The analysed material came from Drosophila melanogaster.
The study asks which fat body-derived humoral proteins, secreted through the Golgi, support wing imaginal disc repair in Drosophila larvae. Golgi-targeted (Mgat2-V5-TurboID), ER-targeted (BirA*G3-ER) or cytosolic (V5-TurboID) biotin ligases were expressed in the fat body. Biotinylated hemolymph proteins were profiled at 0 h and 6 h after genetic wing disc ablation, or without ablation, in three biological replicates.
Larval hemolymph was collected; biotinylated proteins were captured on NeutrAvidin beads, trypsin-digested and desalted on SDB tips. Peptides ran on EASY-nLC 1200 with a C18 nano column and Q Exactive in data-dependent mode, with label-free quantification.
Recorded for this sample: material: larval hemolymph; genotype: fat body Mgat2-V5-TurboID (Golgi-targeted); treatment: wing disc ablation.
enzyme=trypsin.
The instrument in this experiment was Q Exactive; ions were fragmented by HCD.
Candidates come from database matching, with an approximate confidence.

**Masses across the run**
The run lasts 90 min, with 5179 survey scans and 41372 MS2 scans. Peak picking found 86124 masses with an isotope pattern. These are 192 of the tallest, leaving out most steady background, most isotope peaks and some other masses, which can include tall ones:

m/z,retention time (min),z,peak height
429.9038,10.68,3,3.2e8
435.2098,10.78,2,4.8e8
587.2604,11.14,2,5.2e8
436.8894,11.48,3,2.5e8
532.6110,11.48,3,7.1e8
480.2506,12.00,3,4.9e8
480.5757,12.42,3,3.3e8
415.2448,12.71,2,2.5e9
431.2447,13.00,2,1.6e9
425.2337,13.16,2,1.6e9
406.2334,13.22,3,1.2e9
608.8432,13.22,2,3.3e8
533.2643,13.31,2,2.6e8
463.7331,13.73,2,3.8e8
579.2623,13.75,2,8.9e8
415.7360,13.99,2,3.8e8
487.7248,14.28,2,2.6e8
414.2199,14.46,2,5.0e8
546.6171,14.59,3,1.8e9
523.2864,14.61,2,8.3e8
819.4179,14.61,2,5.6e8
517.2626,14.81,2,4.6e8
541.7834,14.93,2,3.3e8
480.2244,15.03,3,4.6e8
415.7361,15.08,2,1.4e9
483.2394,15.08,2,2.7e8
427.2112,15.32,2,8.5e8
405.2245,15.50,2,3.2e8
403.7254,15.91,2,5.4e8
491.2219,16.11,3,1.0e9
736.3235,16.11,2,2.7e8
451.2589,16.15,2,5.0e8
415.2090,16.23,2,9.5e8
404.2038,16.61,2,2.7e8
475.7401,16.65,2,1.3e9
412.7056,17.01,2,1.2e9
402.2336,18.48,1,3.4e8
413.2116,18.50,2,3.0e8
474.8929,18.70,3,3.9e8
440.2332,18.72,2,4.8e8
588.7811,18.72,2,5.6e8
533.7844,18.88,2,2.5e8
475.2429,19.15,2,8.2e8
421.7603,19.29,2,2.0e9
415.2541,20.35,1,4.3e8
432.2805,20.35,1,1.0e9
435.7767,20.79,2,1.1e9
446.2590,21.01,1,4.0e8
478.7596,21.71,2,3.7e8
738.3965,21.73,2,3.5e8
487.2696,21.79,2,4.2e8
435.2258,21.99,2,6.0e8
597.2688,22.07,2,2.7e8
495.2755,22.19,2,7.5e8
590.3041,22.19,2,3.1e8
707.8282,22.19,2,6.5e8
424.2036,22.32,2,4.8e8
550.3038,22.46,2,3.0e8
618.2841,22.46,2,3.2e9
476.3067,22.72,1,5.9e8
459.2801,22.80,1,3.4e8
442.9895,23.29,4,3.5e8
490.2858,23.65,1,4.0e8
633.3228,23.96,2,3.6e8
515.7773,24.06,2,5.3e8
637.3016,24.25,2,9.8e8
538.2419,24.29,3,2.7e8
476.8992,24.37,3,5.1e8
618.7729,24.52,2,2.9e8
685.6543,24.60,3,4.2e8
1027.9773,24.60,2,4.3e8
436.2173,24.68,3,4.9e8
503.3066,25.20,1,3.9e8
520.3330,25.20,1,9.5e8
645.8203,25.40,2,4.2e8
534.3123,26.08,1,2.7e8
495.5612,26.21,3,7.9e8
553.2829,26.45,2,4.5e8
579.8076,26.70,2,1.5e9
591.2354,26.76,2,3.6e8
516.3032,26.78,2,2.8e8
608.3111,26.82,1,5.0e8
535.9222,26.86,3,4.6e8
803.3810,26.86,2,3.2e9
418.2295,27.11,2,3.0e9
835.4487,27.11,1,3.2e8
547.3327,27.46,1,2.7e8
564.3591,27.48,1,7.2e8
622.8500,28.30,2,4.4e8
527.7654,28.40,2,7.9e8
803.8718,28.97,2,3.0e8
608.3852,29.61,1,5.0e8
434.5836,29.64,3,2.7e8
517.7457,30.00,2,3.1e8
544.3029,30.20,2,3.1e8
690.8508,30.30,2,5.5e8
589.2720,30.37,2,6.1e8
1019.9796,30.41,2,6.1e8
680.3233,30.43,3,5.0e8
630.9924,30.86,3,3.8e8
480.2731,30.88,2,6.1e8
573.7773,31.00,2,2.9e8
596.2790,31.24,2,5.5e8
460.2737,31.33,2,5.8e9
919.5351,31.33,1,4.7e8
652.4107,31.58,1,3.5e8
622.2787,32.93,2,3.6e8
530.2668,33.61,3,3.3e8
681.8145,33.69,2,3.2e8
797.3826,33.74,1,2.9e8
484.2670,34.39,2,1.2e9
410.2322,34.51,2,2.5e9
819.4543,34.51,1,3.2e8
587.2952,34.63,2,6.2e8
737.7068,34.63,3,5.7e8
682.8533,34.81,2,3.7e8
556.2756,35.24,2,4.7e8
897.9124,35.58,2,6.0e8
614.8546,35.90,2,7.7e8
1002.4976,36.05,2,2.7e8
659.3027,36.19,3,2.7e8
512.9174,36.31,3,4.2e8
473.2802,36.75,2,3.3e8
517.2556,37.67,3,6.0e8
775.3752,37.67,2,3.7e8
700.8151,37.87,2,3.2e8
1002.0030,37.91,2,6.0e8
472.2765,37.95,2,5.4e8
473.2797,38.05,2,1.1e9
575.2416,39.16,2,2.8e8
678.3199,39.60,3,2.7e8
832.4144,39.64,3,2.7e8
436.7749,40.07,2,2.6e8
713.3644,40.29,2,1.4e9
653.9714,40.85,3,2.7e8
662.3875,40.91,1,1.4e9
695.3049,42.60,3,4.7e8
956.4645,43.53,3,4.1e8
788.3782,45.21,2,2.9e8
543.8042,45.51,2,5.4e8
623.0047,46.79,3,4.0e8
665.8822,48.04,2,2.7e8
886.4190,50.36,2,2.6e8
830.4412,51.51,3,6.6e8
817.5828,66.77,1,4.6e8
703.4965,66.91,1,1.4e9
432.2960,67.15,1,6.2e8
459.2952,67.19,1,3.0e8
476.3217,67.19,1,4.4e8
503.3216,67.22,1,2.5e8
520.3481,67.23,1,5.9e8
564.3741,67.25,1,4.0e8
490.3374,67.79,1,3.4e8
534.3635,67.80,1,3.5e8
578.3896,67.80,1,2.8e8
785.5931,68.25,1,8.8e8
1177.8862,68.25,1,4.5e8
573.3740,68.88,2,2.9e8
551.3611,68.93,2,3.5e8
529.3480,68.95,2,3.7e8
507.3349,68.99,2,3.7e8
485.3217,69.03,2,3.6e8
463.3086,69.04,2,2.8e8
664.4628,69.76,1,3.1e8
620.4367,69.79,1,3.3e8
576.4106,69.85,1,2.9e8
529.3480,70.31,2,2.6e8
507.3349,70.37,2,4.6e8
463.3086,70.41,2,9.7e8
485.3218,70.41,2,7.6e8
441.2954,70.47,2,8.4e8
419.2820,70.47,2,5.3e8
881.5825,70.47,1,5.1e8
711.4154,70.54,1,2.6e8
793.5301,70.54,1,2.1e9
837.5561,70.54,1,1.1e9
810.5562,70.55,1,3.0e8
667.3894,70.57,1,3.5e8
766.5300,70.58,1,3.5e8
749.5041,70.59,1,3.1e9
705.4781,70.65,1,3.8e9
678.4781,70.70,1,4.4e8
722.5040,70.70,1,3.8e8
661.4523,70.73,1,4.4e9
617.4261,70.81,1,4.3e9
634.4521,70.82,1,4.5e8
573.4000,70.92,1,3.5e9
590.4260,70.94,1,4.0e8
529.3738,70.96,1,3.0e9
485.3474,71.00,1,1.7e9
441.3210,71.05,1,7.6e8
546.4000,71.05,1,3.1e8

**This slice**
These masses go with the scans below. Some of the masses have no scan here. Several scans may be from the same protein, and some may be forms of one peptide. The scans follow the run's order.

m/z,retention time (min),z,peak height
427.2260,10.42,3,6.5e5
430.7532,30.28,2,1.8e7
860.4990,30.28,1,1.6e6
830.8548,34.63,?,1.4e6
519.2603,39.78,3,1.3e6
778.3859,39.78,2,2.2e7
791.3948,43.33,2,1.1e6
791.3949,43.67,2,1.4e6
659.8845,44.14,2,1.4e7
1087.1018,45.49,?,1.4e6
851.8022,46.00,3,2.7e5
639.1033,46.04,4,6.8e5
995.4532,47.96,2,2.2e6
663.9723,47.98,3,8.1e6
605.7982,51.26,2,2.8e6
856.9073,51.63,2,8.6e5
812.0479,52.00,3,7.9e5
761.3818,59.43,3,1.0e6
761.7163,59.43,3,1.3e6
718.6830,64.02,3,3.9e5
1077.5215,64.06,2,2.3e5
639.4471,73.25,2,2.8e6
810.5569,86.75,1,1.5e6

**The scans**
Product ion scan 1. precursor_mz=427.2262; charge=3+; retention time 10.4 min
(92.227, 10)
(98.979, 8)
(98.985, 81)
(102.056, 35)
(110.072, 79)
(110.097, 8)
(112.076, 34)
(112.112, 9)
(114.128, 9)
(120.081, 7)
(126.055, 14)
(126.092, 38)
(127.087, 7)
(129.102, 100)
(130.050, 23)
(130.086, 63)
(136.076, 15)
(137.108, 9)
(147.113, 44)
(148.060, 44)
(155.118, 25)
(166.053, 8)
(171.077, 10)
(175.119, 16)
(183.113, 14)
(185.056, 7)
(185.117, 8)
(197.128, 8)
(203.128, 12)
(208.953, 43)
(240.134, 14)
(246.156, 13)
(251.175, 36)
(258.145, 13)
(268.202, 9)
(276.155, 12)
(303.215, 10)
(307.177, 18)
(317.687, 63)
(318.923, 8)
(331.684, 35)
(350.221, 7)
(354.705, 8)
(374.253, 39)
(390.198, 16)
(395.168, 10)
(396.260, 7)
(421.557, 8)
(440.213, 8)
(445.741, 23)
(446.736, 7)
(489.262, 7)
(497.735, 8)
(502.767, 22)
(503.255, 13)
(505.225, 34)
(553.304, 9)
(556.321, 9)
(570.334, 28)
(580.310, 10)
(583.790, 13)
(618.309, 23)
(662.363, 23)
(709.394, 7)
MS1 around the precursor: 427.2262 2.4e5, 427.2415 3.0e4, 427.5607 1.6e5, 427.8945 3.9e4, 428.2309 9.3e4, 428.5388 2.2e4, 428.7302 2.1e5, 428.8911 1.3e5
Labelled peaks:
- 147.113: y1+
- 276.155: y2+
- 390.198: y3+
- 505.225: y4+
- 618.309: y5+
- 268.202: b2+
- 396.260: b3+
- 662.363: b5+
- 331.684: b5++
- 445.741: b7++
- 129.102: y1-H2O+
- 130.086: y1-NH3+
- 258.145: y2-H2O+
- 497.735: y8-H2O++
- 251.175: b2-NH3+
- 126.092: b2-NH3++
- 112.112: a1+
- 395.168: internal-QEH
- 102.056: E immonium
- 110.072: H immonium
Best match: [Delta:H(2)C(2)]-LKQEHIDNEK (85%); or another sequence or form (15%)
Source protein: Apolipophorins (apolpp, Q9V496)

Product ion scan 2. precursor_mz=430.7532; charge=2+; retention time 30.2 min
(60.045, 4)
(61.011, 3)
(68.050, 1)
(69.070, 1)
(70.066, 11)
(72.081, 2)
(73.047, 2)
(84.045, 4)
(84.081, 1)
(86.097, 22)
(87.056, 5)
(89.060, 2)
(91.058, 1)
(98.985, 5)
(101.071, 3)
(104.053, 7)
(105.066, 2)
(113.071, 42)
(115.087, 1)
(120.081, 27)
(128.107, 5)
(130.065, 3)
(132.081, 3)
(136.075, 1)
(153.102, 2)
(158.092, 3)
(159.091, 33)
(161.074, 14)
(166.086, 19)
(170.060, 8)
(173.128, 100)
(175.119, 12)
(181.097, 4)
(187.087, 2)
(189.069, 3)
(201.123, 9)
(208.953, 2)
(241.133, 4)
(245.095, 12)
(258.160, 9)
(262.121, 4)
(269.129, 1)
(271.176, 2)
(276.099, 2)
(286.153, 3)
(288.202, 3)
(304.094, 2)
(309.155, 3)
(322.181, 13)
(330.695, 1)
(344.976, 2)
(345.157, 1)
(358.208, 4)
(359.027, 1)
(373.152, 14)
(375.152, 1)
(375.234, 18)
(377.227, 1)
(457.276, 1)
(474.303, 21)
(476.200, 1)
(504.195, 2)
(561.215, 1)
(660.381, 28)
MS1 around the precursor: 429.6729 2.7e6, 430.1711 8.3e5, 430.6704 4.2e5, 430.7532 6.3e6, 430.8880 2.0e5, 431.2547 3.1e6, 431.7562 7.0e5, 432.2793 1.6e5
Labelled peaks:
- 175.119: y1+
- 288.202: y2+
- 375.234: y3+
- 474.303: y4+
- 660.381: y5+
- 330.695: y5++
- 201.123: b2+
- 158.092: y1-NH3+
- 271.176: y2-NH3+
- 358.208: y3-NH3+
- 457.276: y4-NH3+
- 322.181: y5-NH3++
- 60.045: a1+
- 173.128: a2+
- 258.160: internal-WV-CO
- 286.153: internal-WV
- 72.081: V immonium
- 86.097: L/I immonium
- 159.091: W immonium
Best match: SIWVSIR (95%)
Source protein: Apolipophorins (apolpp, Q9V496)

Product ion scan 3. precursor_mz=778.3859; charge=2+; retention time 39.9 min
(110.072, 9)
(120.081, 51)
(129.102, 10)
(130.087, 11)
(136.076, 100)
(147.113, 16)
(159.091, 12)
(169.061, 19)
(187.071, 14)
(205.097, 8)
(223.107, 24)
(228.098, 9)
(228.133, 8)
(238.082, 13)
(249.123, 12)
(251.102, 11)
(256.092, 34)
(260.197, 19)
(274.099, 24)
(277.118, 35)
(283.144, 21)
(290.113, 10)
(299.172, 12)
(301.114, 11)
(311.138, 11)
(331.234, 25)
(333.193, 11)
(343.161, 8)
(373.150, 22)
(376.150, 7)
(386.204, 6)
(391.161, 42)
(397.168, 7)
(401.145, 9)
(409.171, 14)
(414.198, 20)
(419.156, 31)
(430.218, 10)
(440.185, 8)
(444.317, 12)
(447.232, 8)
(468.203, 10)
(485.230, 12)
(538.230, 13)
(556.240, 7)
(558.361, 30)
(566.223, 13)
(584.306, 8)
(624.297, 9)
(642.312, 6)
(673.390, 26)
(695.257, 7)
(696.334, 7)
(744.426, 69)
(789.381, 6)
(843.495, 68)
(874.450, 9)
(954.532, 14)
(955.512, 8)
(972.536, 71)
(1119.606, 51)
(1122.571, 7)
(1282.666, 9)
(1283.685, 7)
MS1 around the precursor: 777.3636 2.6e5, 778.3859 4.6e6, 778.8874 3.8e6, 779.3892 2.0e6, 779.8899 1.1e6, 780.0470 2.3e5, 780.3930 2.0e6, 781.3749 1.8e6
Labelled peaks:
- 147.113: y1+
- 260.197: y2+
- 331.234: y3+
- 444.317: y4+
- 558.361: y5+
- 673.390: y6+
- 744.426: y7+
- 843.495: y8+
- 972.536: y9+
- 1119.606: y10+
- 1282.666: y11+
- 187.071: b2+
- 129.102: y1-H2O+
- 130.087: y1-NH3+
- 954.532: y9-H2O+
- 955.512: y9-NH3+
- 169.061: b2-H2O+
- 256.092: b3-H2O+
- 419.156: b4-H2O+
- 566.223: b5-H2O+
- 223.107: internal-SY-CO
- 228.133: internal-NL
- 249.123: internal-FE-CO
- 251.102: internal-SY
- 277.118: internal-FE
- 283.144: internal-YF-CO
- 299.172: internal-NLA
- 301.114: internal-ADN
- 311.138: internal-YF
- 343.161: internal-DNL
- 414.198: internal-ADNL
- 440.185: internal-YFE
- 120.081: F immonium
- 136.076: Y immonium
Best match: EGSYFEVADNLALK (99%)
Source protein: Apolipophorins (apolpp, Q9V496)

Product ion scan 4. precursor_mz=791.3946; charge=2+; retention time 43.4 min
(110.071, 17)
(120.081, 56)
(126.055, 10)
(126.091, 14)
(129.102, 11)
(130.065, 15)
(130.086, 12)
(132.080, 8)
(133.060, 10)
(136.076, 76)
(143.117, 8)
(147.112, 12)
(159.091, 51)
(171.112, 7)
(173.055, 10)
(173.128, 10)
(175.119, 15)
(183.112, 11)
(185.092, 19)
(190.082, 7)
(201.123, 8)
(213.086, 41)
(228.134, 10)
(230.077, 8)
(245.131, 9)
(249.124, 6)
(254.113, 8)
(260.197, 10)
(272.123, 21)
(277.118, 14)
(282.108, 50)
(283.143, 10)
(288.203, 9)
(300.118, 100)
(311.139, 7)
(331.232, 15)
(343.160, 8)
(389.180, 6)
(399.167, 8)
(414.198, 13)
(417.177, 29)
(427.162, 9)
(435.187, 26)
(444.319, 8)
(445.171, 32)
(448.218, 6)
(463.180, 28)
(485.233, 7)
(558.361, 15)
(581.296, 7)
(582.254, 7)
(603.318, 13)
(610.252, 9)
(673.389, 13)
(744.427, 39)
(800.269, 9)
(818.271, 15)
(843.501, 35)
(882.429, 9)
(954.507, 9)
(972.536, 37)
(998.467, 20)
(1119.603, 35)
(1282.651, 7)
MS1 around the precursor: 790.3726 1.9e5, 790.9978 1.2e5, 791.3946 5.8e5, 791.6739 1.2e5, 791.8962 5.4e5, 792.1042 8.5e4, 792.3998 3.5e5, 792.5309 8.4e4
Compared with scan 3, the neutral mass is about 26.02 Da heavier. Shared peaks include scan 3's y4+, y5+, y6+, y7+, y8+, y9+, y10+ and y11+. Moved by the same mass: that scan's b2+ to 213.086.
Labelled peaks:
- 147.112: y1+
- 260.197: y2+
- 331.232: y3+
- 444.319: y4+
- 558.361: y5+
- 673.389: y6+
- 744.427: y7+
- 843.501: y8+
- 972.536: y9+
- 1119.603: y10+
- 1282.651: y11+
- 213.086: b2+
- 300.118: b3+
- 463.180: b4+
- 610.252: b5+
- 129.102: y1-H2O+
- 130.086: y1-NH3+
- 282.108: b3-H2O+
- 445.171: b4-H2O+
- 185.092: a2+
- 272.123: a3+
- 435.187: a4+
- 582.254: a5+
- 143.117: internal-VA-CO
- 171.112: internal-VA
- 228.134: internal-NL
- 230.077: internal-DN
- 249.124: internal-FE-CO
- 277.118: internal-FE
- 283.143: internal-YF-CO
- 311.139: internal-YF
- 343.160: internal-DNL
- 414.198: internal-ADNL
- 120.081: F immonium
- 136.076: Y immonium
Best match: [Delta:H(2)C(2)]-EGSYFEVADNLALK (90%)
Source protein: Apolipophorins (apolpp, Q9V496)

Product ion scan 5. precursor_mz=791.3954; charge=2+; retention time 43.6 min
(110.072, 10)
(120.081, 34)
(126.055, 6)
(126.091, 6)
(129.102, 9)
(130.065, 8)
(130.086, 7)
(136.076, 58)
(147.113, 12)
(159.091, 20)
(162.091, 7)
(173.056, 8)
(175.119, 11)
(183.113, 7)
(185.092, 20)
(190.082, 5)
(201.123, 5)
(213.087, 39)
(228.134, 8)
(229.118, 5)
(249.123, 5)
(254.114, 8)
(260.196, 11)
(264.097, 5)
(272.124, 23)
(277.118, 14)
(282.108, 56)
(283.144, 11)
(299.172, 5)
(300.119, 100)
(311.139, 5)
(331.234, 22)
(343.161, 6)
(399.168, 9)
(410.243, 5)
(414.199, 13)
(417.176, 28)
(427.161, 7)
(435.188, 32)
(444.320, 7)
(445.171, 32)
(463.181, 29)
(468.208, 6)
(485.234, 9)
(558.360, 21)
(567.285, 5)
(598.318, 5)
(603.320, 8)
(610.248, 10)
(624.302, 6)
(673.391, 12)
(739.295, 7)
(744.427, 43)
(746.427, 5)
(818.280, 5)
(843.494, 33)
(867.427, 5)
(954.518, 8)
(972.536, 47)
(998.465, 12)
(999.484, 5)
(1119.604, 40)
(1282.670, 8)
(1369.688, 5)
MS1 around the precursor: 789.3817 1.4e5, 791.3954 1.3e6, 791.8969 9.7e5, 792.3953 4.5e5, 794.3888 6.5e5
Same precursor as scan 4 and at about the same time. Recurring here: that scan's y4+, y5+, y6+, y7+, y8+, y9+, y10+ and y11+.
Labelled peaks:
- 147.113: y1+
- 260.196: y2+
- 331.234: y3+
- 444.320: y4+
- 558.360: y5+
- 673.391: y6+
- 744.427: y7+
- 843.494: y8+
- 972.536: y9+
- 1119.604: y10+
- 1282.670: y11+
- 1369.688: y12+
- 213.087: b2+
- 300.119: b3+
- 463.181: b4+
- 610.248: b5+
- 739.295: b6+
- 129.102: y1-H2O+
- 130.086: y1-NH3+
- 954.518: y9-H2O+
- 282.108: b3-H2O+
- 445.171: b4-H2O+
- 185.092: a2+
- 272.124: a3+
- 435.188: a4+
- 201.123: internal-EV-CO
- 228.134: internal-NL
- 229.118: internal-EV
- 249.123: internal-FE-CO
- 277.118: internal-FE
- 283.144: internal-YF-CO
- 299.172: internal-NLA
- 311.139: internal-YF
- 343.161: internal-DNL
- 414.199: internal-ADNL
- 120.081: F immonium
- 136.076: Y immonium
Best match: [Delta:H(2)C(2)]-EGSYFEVADNLALK (90%)
Source protein: Apolipophorins (apolpp, Q9V496)

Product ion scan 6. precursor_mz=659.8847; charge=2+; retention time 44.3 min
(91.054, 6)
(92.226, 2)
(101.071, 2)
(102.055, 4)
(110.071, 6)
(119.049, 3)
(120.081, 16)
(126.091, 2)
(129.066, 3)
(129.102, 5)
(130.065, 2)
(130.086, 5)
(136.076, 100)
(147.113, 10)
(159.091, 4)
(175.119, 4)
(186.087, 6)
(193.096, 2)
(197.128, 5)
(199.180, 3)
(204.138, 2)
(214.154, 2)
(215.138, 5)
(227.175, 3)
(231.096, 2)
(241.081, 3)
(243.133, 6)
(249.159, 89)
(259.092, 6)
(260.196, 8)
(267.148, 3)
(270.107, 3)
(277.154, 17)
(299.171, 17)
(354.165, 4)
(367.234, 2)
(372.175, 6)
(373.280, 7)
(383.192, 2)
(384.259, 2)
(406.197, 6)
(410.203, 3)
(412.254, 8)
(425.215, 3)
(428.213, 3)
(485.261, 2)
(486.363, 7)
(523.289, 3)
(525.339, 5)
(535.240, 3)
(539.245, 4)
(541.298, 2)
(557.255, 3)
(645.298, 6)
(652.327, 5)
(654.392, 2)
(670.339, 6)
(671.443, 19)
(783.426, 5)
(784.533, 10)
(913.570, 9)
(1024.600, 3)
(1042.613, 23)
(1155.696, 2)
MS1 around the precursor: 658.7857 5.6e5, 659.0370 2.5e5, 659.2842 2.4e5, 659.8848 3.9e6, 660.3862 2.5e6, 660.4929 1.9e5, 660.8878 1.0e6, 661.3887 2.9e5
Labelled peaks:
- 147.113: y1+
- 260.196: y2+
- 373.280: y3+
- 486.363: y4+
- 671.443: y6+
- 784.533: y7+
- 913.570: y8+
- 1042.613: y9+
- 1155.696: y10+
- 277.154: b2+
- 406.197: b3+
- 535.240: b4+
- 129.102: y1-H2O+
- 130.086: y1-NH3+
- 1024.600: y9-H2O+
- 249.159: a2+
- 186.087: internal-GQ
- 199.180: internal-LL-CO
- 215.138: internal-IE-CO
- 227.175: internal-LL
- 231.096: internal-EE-CO
- 241.081: internal-EE-H2O
- 243.133: internal-IE
- 259.092: internal-EE
- 299.171: internal-LGQ
- 354.165: internal-IEE-H2O
- 372.175: internal-IEE
- 412.254: internal-LGQL
- 428.213: internal-ELGQ
- 485.261: internal-IEEL
- 101.071: Q immonium
- 102.055: E immonium
- 136.076: Y immonium
Best match: YIEELGQLLIK (99%)
Source protein: Apolipophorins (apolpp, Q9V496)

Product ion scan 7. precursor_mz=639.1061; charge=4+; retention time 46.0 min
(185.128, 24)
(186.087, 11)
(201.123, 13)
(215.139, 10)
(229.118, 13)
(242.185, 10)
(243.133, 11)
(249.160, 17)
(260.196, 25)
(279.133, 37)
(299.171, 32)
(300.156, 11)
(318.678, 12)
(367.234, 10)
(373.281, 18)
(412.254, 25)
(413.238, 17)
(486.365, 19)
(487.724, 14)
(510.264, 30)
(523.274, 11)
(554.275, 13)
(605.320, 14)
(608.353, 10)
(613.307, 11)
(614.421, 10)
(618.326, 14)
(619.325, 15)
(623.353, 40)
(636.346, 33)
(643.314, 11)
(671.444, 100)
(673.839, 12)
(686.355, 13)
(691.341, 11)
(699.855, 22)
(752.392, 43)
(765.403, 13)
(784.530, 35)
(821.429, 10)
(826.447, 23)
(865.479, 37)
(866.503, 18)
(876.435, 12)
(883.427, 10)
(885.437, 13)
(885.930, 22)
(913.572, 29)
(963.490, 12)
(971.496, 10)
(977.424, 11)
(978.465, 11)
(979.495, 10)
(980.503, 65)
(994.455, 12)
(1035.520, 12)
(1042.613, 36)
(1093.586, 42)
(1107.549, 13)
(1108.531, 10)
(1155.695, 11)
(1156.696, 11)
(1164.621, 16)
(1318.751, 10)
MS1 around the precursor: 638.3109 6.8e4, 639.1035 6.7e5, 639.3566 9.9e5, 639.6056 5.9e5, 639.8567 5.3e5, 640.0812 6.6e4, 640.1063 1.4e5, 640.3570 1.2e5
Against scan 6, this peptide measures about 1234.64 Da heavier. Recurring here: that scan's y2+, y3+, y4+, y6+, y7+, y8+, y9+ and y10+.
Labelled peaks:
- 260.196: y2+
- 373.281: y3+
- 486.365: y4+
- 614.421: y5+
- 671.444: y6+
- 784.530: y7+
- 913.572: y8+
- 1042.613: y9+
- 1155.695: y10+
- 1318.751: y11+
- 242.185: b2+
- 636.346: b5+
- 318.678: b5++
- 1107.549: b9+
- 554.275: b9++
- 618.326: b10++
- 699.855: b11++
- 885.437: b14++
- 765.403: b19+++
- 619.325: b5-NH3+
- 691.341: b11-NH3++
- 876.435: b14-H2O++
- 608.353: a5+
- 299.171: internal-LGQ
- 300.156: internal-ELG
- 412.254: internal-LGQL
- 1156.696: y10+ M+1
Best match: LKQEHIDNEKYIEELGQLLIK (99%)
Source protein: Apolipophorins (apolpp, Q9V496)

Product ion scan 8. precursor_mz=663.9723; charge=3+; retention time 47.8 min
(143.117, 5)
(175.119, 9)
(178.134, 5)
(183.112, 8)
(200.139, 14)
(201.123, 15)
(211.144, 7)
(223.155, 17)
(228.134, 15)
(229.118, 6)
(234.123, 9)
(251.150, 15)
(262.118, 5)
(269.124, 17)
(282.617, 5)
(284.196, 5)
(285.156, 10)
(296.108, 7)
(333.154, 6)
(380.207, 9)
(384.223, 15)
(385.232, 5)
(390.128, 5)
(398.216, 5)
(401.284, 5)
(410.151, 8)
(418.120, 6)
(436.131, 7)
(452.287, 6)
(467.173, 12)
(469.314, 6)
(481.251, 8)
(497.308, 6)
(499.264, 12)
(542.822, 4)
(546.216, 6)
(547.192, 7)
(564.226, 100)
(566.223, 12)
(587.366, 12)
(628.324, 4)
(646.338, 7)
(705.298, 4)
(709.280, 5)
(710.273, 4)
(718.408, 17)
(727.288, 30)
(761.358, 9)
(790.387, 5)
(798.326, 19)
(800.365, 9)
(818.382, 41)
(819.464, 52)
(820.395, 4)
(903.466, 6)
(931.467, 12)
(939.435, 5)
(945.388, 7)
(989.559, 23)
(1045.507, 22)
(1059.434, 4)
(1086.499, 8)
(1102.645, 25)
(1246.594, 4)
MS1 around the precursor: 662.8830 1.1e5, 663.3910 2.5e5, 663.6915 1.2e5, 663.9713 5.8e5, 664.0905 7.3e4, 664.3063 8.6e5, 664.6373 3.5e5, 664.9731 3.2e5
Labelled peaks:
- 296.108: y2+
- 410.151: y3+
- 467.173: y4+
- 564.226: y5+
- 282.617: y5++
- 727.288: y6+
- 798.326: y7+
- 945.388: y8+
- 1059.434: y9+
- 251.150: b2+
- 398.216: b3+
- 499.264: b4+
- 646.338: b5+
- 761.358: b6+
- 818.382: b7+
- 931.467: b8+
- 1045.507: b9+
- 547.192: y5-NH3+
- 380.207: b3-H2O+
- 481.251: b4-H2O+
- 628.324: b5-H2O+
- 800.365: b7-H2O+
- 1246.594: b11-NH3+
- 223.155: a2+
- 790.387: a7+
- 903.466: a8+
- 200.139: internal-LN-CO
- 228.134: internal-LN
- 234.123: internal-NF-CO
- 262.118: internal-NF
- 269.124: internal-PGN
- 285.156: internal-GLN
- 333.154: internal-NFA
- 418.120: internal-PGNC[+45.9877]
Best match: HIFTFDGLNFAYPGNC[+45.9877]K (90%)
Source protein: Apolipophorins (apolpp, Q9V496)

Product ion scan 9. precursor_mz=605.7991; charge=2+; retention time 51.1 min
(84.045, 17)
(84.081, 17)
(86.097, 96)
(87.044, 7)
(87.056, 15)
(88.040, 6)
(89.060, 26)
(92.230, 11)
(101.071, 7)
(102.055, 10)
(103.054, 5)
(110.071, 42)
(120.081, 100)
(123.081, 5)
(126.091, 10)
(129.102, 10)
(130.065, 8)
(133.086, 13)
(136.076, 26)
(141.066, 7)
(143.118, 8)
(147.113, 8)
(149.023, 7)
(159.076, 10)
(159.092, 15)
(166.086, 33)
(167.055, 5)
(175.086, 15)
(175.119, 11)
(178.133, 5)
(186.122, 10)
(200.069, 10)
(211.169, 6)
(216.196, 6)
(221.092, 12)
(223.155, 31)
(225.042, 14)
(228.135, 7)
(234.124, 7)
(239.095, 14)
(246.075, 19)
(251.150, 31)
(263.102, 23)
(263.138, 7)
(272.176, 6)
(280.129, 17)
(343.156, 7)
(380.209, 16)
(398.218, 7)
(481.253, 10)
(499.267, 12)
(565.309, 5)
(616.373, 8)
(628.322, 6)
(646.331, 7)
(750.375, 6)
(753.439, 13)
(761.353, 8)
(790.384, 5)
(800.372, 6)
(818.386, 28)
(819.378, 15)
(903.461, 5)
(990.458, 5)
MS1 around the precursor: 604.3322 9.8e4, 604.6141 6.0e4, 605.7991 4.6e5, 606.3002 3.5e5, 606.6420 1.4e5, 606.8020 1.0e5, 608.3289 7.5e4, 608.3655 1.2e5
Against scan 8, this peptide measures about 779.31 Da lighter. Recurring here: scan 8's b2+, b3+, b4+, b5+, b6+ and b7+. Shifted by that mass: that scan's y9+ to 280.129 (y2+ here).
Labelled peaks:
- 166.086: y1+
- 280.129: y2+
- 251.150: b2+
- 398.218: b3+
- 499.267: b4+
- 646.331: b5+
- 761.353: b6+
- 818.386: b7+
- 263.102: y2-NH3+
- 380.209: b3-H2O+
- 481.253: b4-H2O+
- 628.322: b5-H2O+
- 800.372: b7-H2O+
- 223.155: a2+
- 790.384: a7+
- 228.135: internal-LN
- 86.097: L/I immonium
- 87.056: N immonium
- 88.040: D immonium
- 110.071: H immonium
- 120.081: F immonium
Best match: HIFTFDGLNF (99%)
Source protein: Apolipophorins (apolpp, Q9V496)

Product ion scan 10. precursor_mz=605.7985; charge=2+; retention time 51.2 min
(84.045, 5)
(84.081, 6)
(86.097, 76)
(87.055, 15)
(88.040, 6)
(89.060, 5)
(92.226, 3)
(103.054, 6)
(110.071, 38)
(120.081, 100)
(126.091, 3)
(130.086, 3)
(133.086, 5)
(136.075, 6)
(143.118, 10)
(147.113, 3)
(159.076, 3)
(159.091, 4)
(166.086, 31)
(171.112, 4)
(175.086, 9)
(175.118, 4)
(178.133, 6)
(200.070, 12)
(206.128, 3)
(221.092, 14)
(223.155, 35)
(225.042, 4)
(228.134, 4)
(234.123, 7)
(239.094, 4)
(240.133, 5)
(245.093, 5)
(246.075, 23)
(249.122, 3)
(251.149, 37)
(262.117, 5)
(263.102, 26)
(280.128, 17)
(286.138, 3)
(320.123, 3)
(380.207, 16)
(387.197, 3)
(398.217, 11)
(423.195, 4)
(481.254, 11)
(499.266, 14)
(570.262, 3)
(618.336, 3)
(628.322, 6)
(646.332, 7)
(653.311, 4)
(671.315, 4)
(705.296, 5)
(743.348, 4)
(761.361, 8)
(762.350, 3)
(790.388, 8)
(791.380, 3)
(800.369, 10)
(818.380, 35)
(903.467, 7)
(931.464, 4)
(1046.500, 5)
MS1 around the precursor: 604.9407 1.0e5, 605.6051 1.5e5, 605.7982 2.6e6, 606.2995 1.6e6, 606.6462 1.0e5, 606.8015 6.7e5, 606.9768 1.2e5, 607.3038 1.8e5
Same precursor as scan 9 and at about the same time. Recurring here: that scan's b2+, b3+, b4+, b5+, b6+, b7+, y1+ and y2+.
Labelled peaks:
- 166.086: y1+
- 280.128: y2+
- 251.149: b2+
- 398.217: b3+
- 499.266: b4+
- 646.332: b5+
- 761.361: b6+
- 818.380: b7+
- 931.464: b8+
- 262.117: y2-H2O+
- 263.102: y2-NH3+
- 380.207: b3-H2O+
- 481.254: b4-H2O+
- 628.322: b5-H2O+
- 743.348: b6-H2O+
- 800.369: b7-H2O+
- 223.155: a2+
- 618.336: a5+
- 790.388: a7+
- 903.467: a8+
- 143.118: internal-GL-CO
- 171.112: internal-GL
- 228.134: internal-LN
- 249.122: internal-FT
- 286.138: internal-DGL
- 320.123: internal-FDG
- 86.097: L/I immonium
- 87.055: N immonium
- 88.040: D immonium
- 110.071: H immonium
- 120.081: F immonium
Best match: HIFTFDGLNF (99%)
Source protein: Apolipophorins (apolpp, Q9V496)

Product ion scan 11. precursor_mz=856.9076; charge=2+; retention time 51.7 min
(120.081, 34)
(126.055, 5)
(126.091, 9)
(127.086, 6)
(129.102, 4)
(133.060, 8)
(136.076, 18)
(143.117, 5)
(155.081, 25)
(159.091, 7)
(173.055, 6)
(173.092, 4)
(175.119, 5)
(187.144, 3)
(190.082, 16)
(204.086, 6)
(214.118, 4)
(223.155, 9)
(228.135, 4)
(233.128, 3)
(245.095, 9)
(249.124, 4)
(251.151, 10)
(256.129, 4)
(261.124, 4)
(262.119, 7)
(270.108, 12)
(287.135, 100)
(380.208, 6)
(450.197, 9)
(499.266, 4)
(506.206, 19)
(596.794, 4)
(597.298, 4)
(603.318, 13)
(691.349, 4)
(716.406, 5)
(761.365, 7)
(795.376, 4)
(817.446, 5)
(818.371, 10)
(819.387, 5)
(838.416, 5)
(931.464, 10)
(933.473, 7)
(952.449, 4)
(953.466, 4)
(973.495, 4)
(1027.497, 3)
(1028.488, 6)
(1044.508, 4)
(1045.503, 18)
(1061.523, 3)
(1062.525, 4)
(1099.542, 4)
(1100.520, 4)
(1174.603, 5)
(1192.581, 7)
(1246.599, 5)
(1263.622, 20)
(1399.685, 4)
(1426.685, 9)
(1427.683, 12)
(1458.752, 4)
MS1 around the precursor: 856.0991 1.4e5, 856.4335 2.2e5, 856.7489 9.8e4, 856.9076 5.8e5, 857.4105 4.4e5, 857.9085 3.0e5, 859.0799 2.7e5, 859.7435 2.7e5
Relative to scan 9, this peptide measures about 502.22 Da heavier. Shared peaks include that scan's b2+, b4+, b6+ and b7+.
Labelled peaks:
- 133.060: y1+
- 190.082: y2+
- 287.135: y3+
- 450.197: y4+
- 952.449: y9+
- 251.151: b2+
- 499.266: b4+
- 761.365: b6+
- 818.371: b7+
- 931.464: b8+
- 1045.503: b9+
- 1192.581: b10+
- 596.794: b10++
- 1263.622: b11+
- 1426.685: b12+
- 173.055: y2-NH3+
- 270.108: y3-NH3+
- 380.208: b3-H2O+
- 1027.497: b9-H2O+
- 1028.488: b9-NH3+
- 1246.599: b11-NH3+
- 223.155: a2+
- 127.086: internal-PG-CO
- 155.081: internal-PG
- 228.135: internal-LN
- 233.128: internal-YP-CO
- 249.124: internal-FT
- 261.124: internal-YP
- 262.119: internal-NF
- 120.081: F immonium
- 136.076: Y immonium
- 597.298: b10++ M+1
- 1427.683: b12+ M+1
Best match: HIFTFDGLNFAYPGN (99%)
Source protein: Apolipophorins (apolpp, Q9V496)

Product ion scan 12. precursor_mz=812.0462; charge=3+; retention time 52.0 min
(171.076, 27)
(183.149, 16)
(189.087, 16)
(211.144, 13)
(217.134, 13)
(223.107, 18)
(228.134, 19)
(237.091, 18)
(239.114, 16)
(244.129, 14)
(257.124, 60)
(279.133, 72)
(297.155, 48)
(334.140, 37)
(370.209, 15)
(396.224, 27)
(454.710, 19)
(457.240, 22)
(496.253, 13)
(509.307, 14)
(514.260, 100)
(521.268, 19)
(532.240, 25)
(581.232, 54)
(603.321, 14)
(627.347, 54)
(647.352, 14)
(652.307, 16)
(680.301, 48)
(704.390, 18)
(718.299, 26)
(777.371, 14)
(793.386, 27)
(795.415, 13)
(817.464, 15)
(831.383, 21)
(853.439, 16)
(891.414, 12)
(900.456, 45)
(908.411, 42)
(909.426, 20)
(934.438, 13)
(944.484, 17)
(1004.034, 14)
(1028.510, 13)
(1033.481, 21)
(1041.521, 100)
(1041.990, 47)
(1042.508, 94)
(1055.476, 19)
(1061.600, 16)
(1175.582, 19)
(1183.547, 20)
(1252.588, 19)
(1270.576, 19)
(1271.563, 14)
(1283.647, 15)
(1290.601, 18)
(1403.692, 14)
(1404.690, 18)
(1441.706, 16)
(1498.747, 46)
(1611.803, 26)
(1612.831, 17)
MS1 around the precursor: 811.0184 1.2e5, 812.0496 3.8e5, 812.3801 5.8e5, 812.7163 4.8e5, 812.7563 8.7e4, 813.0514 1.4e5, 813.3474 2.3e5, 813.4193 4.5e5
Labelled peaks:
- 257.124: y2+
- 370.209: y3+
- 457.240: y4+
- 514.260: y5+
- 627.347: y6+
- 900.456: y8+
- 1028.510: y9+
- 1175.582: y10+
- 1290.601: y11+
- 1403.692: y12+
- 1041.990: y19++
- 189.087: b2+
- 239.114: y2-H2O+
- 496.253: y5-H2O+
- 795.415: y7-H2O+
- 1033.481: y19-NH3++
- 171.076: b2-H2O+
- 334.140: b3-H2O+
- 581.232: internal-PGSSDH
- 1404.690: y12+ M+1
Best match: STYPGSSDHVIDFQSWIGSLTH (99%)
Source protein: Apolipophorins (apolpp, Q9V496)

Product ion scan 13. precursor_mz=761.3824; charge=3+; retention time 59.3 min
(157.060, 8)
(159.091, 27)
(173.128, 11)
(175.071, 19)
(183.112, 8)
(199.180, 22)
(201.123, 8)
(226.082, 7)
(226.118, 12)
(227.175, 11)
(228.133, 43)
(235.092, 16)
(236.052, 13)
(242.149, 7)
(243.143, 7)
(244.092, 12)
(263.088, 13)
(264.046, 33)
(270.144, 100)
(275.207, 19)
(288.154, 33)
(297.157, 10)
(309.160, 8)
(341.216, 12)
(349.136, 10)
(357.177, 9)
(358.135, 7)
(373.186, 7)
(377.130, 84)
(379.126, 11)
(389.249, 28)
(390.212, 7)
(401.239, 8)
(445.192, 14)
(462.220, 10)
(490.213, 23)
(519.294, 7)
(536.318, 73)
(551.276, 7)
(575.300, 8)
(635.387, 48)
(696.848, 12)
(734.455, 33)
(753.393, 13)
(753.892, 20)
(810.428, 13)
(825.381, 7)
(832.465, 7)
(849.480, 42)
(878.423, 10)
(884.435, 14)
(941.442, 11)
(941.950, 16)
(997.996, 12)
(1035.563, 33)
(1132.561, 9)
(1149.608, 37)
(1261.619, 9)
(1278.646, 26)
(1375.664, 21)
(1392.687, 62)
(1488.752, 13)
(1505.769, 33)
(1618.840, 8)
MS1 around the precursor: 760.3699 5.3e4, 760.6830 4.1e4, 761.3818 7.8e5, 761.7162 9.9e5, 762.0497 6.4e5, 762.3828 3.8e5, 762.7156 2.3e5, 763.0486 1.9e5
Labelled peaks:
- 275.207: y2+
- 389.249: y3+
- 536.318: y4+
- 635.387: y5+
- 734.455: y6+
- 849.480: y7+
- 1035.563: y8+
- 1149.608: y9+
- 575.300: y9++
- 1278.646: y10+
- 1392.687: y11+
- 696.848: y11++
- 1505.769: y12+
- 753.393: y12++
- 1618.840: y13+
- 884.435: y14++
- 941.442: y15++
- 997.996: y16++
- 175.071: b2+
- 288.154: b3+
- 401.239: b4+
- 519.294: y4-NH3+
- 1261.619: y10-NH3+
- 1375.664: y11-NH3+
- 1488.752: y12-NH3+
- 157.060: b2-H2O+
- 270.144: b3-H2O+
- 173.128: internal-SI-CO
- 183.112: internal-SI-H2O
- 199.180: internal-IL-CO
- 201.123: internal-SI
- 226.082: internal-NE-H2O
- 227.175: internal-IL
- 228.133: internal-LN
- 235.092: internal-C[+45.9877]L-CO
- 236.052: internal-NC[+45.9877]-CO
- 243.143: internal-NK
- 244.092: internal-NE
- 263.088: internal-C[+45.9877]L
- 264.046: internal-NC[+45.9877]
- 341.216: internal-ILN
- 357.177: internal-LNE
- 358.135: internal-NEN
- 377.130: internal-LNC[+45.9877]
- 390.212: internal-FNK
- 490.213: internal-ILNC[+45.9877]
- 159.091: W immonium
- 753.892: y12++ M+1
- 941.950: y15++ M+1
Best match: SSILNC[+45.9877]LLNENWDVVFNKK (90%)
Source protein: Apolipophorins (apolpp, Q9V496)

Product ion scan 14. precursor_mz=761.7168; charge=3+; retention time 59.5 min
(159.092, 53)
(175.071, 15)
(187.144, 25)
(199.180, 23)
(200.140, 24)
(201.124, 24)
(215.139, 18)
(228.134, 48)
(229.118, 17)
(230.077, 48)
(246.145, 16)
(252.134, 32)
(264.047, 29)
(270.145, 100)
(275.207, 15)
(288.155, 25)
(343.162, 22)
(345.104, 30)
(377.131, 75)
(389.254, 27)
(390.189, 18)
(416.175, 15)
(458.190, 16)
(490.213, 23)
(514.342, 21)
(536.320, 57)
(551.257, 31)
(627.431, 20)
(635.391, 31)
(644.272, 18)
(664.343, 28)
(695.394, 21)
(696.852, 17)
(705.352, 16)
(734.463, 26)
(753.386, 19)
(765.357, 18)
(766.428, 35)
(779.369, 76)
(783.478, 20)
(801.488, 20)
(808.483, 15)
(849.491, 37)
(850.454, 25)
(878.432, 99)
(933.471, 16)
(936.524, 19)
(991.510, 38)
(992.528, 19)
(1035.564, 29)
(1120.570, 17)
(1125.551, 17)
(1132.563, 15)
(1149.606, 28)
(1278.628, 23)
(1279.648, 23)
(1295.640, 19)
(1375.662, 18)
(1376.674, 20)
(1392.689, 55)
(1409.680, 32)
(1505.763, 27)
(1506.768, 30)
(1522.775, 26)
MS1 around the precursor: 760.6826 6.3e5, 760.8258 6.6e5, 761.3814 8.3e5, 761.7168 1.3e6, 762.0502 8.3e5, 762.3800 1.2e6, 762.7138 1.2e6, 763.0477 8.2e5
Labelled peaks:
- 275.207: y2+
- 389.254: y3+
- 536.320: y4+
- 635.391: y5+
- 734.463: y6+
- 849.491: y7+
- 1035.564: y8+
- 1149.606: y9+
- 1278.628: y10+
- 1392.689: y11+
- 696.852: y11++
- 1505.763: y12+
- 753.386: y12++
- 175.071: b2+
- 288.155: b3+
- 1132.563: y9-NH3+
- 1375.662: y11-NH3+
- 270.145: b3-H2O+
- 377.131: internal-LNC[+45.9877]
- 490.213: internal-ILNC[+45.9877]
- 159.092: W immonium
- 1376.674: y11-NH3+ M+1
- 1506.768: y12+ M+1
Best match: SSILNC[+45.9877]LLNENWDVVFNKK as its M+1 isotope (90%)
Source protein: Apolipophorins (apolpp, Q9V496)

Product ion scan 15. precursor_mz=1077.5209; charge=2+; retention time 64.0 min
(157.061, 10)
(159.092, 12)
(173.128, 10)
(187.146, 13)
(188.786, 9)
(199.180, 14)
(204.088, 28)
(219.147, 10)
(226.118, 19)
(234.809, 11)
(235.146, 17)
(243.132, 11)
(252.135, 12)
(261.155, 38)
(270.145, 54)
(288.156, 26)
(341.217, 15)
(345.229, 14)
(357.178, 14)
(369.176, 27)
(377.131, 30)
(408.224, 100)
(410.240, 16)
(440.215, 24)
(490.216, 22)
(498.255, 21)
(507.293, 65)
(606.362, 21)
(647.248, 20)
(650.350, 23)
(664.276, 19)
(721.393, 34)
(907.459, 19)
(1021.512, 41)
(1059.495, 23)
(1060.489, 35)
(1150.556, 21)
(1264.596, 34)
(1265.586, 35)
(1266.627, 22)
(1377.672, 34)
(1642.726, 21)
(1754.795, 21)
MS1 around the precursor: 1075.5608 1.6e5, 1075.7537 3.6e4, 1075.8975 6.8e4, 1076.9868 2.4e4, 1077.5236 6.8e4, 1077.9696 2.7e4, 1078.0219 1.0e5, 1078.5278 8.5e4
Compared with scan 13, this peptide measures about 128.10 Da lighter. Recurring here: scan 13's b3+. Moved by the same mass: scan 13's y3+ to 261.155 (y2+ here), y4+ to 408.224 (y3+ here), y5+ to 507.293 (y4+ here), y6+ to 606.362 (y5+ here), y7+ to 721.393 (y6+ here).
Labelled peaks:
- 261.155: y2+
- 408.224: y3+
- 507.293: y4+
- 606.362: y5+
- 721.393: y6+
- 907.459: y7+
- 1021.512: y8+
- 1150.556: y9+
- 1264.596: y10+
- 1377.672: y11+
- 288.156: b3+
- 664.276: b6+
- 157.061: b2-H2O+
- 270.145: b3-H2O+
- 498.255: b5-NH3+
- 647.248: b6-NH3+
- 341.217: internal-ILN
- 357.178: internal-LNE
- 377.131: internal-LNC[+45.9877]
- 490.216: internal-ILNC[+45.9877]
- 159.092: W immonium
Best match: SSILNC[+45.9877]LLNENWDVVFNK (90%)
Source protein: Apolipophorins (apolpp, Q9V496)

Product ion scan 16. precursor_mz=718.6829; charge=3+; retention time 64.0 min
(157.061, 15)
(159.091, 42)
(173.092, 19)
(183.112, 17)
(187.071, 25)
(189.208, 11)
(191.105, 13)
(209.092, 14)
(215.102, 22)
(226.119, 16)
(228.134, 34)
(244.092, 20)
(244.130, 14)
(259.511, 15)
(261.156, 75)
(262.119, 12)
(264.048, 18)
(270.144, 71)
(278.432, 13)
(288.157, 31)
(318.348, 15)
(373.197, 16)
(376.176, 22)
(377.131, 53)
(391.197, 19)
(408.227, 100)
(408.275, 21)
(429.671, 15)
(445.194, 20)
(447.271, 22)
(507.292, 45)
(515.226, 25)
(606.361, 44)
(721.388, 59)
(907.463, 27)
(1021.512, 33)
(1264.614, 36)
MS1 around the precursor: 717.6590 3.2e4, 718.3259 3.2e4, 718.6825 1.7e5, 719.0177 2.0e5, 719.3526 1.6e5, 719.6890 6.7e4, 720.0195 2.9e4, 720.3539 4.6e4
Same neutral mass as scan 15, in a different charge state and at about the same time. The peaks in common include that scan's y2+, y3+, y4+, y5+, y6+, y7+, y8+ and y10+.
Labelled peaks:
- 261.156: y2+
- 408.227: y3+
- 507.292: y4+
- 606.361: y5+
- 721.388: y6+
- 907.463: y7+
- 1021.512: y8+
- 1264.614: y10+
- 288.157: b3+
- 244.130: y2-NH3+
- 391.197: y3-NH3+
- 157.061: b2-H2O+
- 270.144: b3-H2O+
- 215.102: internal-DV
- 228.134: internal-LN
- 244.092: internal-NE
- 262.119: internal-FN
- 264.048: internal-NC[+45.9877]
- 377.131: internal-LNC[+45.9877]
- 515.226: internal-NWDV
- 159.091: W immonium
Best match: SSILNC[+45.9877]LLNENWDVVFNK (90%)
Source protein: Apolipophorins (apolpp, Q9V496)

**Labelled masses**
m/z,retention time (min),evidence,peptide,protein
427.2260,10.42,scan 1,[Delta:H(2)C(2)]-LKQEHIDNEK,apolpp
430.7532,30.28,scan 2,SIWVSIR,apolpp
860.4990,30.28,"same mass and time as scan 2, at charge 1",SIWVSIR,apolpp
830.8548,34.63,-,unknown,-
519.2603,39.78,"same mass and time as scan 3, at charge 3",EGSYFEVADNLALK,apolpp
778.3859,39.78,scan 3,EGSYFEVADNLALK,apolpp
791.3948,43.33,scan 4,[Delta:H(2)C(2)]-EGSYFEVADNLALK,apolpp
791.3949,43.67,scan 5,[Delta:H(2)C(2)]-EGSYFEVADNLALK,apolpp
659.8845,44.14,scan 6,YIEELGQLLIK,apolpp
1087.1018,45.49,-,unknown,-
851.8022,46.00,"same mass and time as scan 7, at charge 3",LKQEHIDNEKYIEELGQLLIK,apolpp
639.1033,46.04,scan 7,LKQEHIDNEKYIEELGQLLIK,apolpp
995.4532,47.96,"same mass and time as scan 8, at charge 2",HIFTFDGLNFAYPGNC[+45.9877]K,apolpp
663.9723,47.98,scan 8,HIFTFDGLNFAYPGNC[+45.9877]K,apolpp
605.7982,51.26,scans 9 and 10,HIFTFDGLNF,apolpp
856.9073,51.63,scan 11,HIFTFDGLNFAYPGN,apolpp
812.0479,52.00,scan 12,STYPGSSDHVIDFQSWIGSLTH,apolpp
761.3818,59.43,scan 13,SSILNC[+45.9877]LLNENWDVVFNKK,apolpp
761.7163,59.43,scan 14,SSILNC[+45.9877]LLNENWDVVFNKK as its M+1 isotope,apolpp
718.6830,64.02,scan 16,SSILNC[+45.9877]LLNENWDVVFNK,apolpp
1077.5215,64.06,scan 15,SSILNC[+45.9877]LLNENWDVVFNK,apolpp
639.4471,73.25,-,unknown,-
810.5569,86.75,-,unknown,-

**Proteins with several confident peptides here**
- Scans 1, 2, 3, 4, 5, 6, 7, 8, 9, 10, 11, 12, 13, 14, 15 and 16: 11 peptides of Apolipophorins (apolpp, Q9V496). These scans cover residues 2687-2707, 2711-2739, 2755-2773, 2795-2811 and 2843-2856 of its 3351 residues.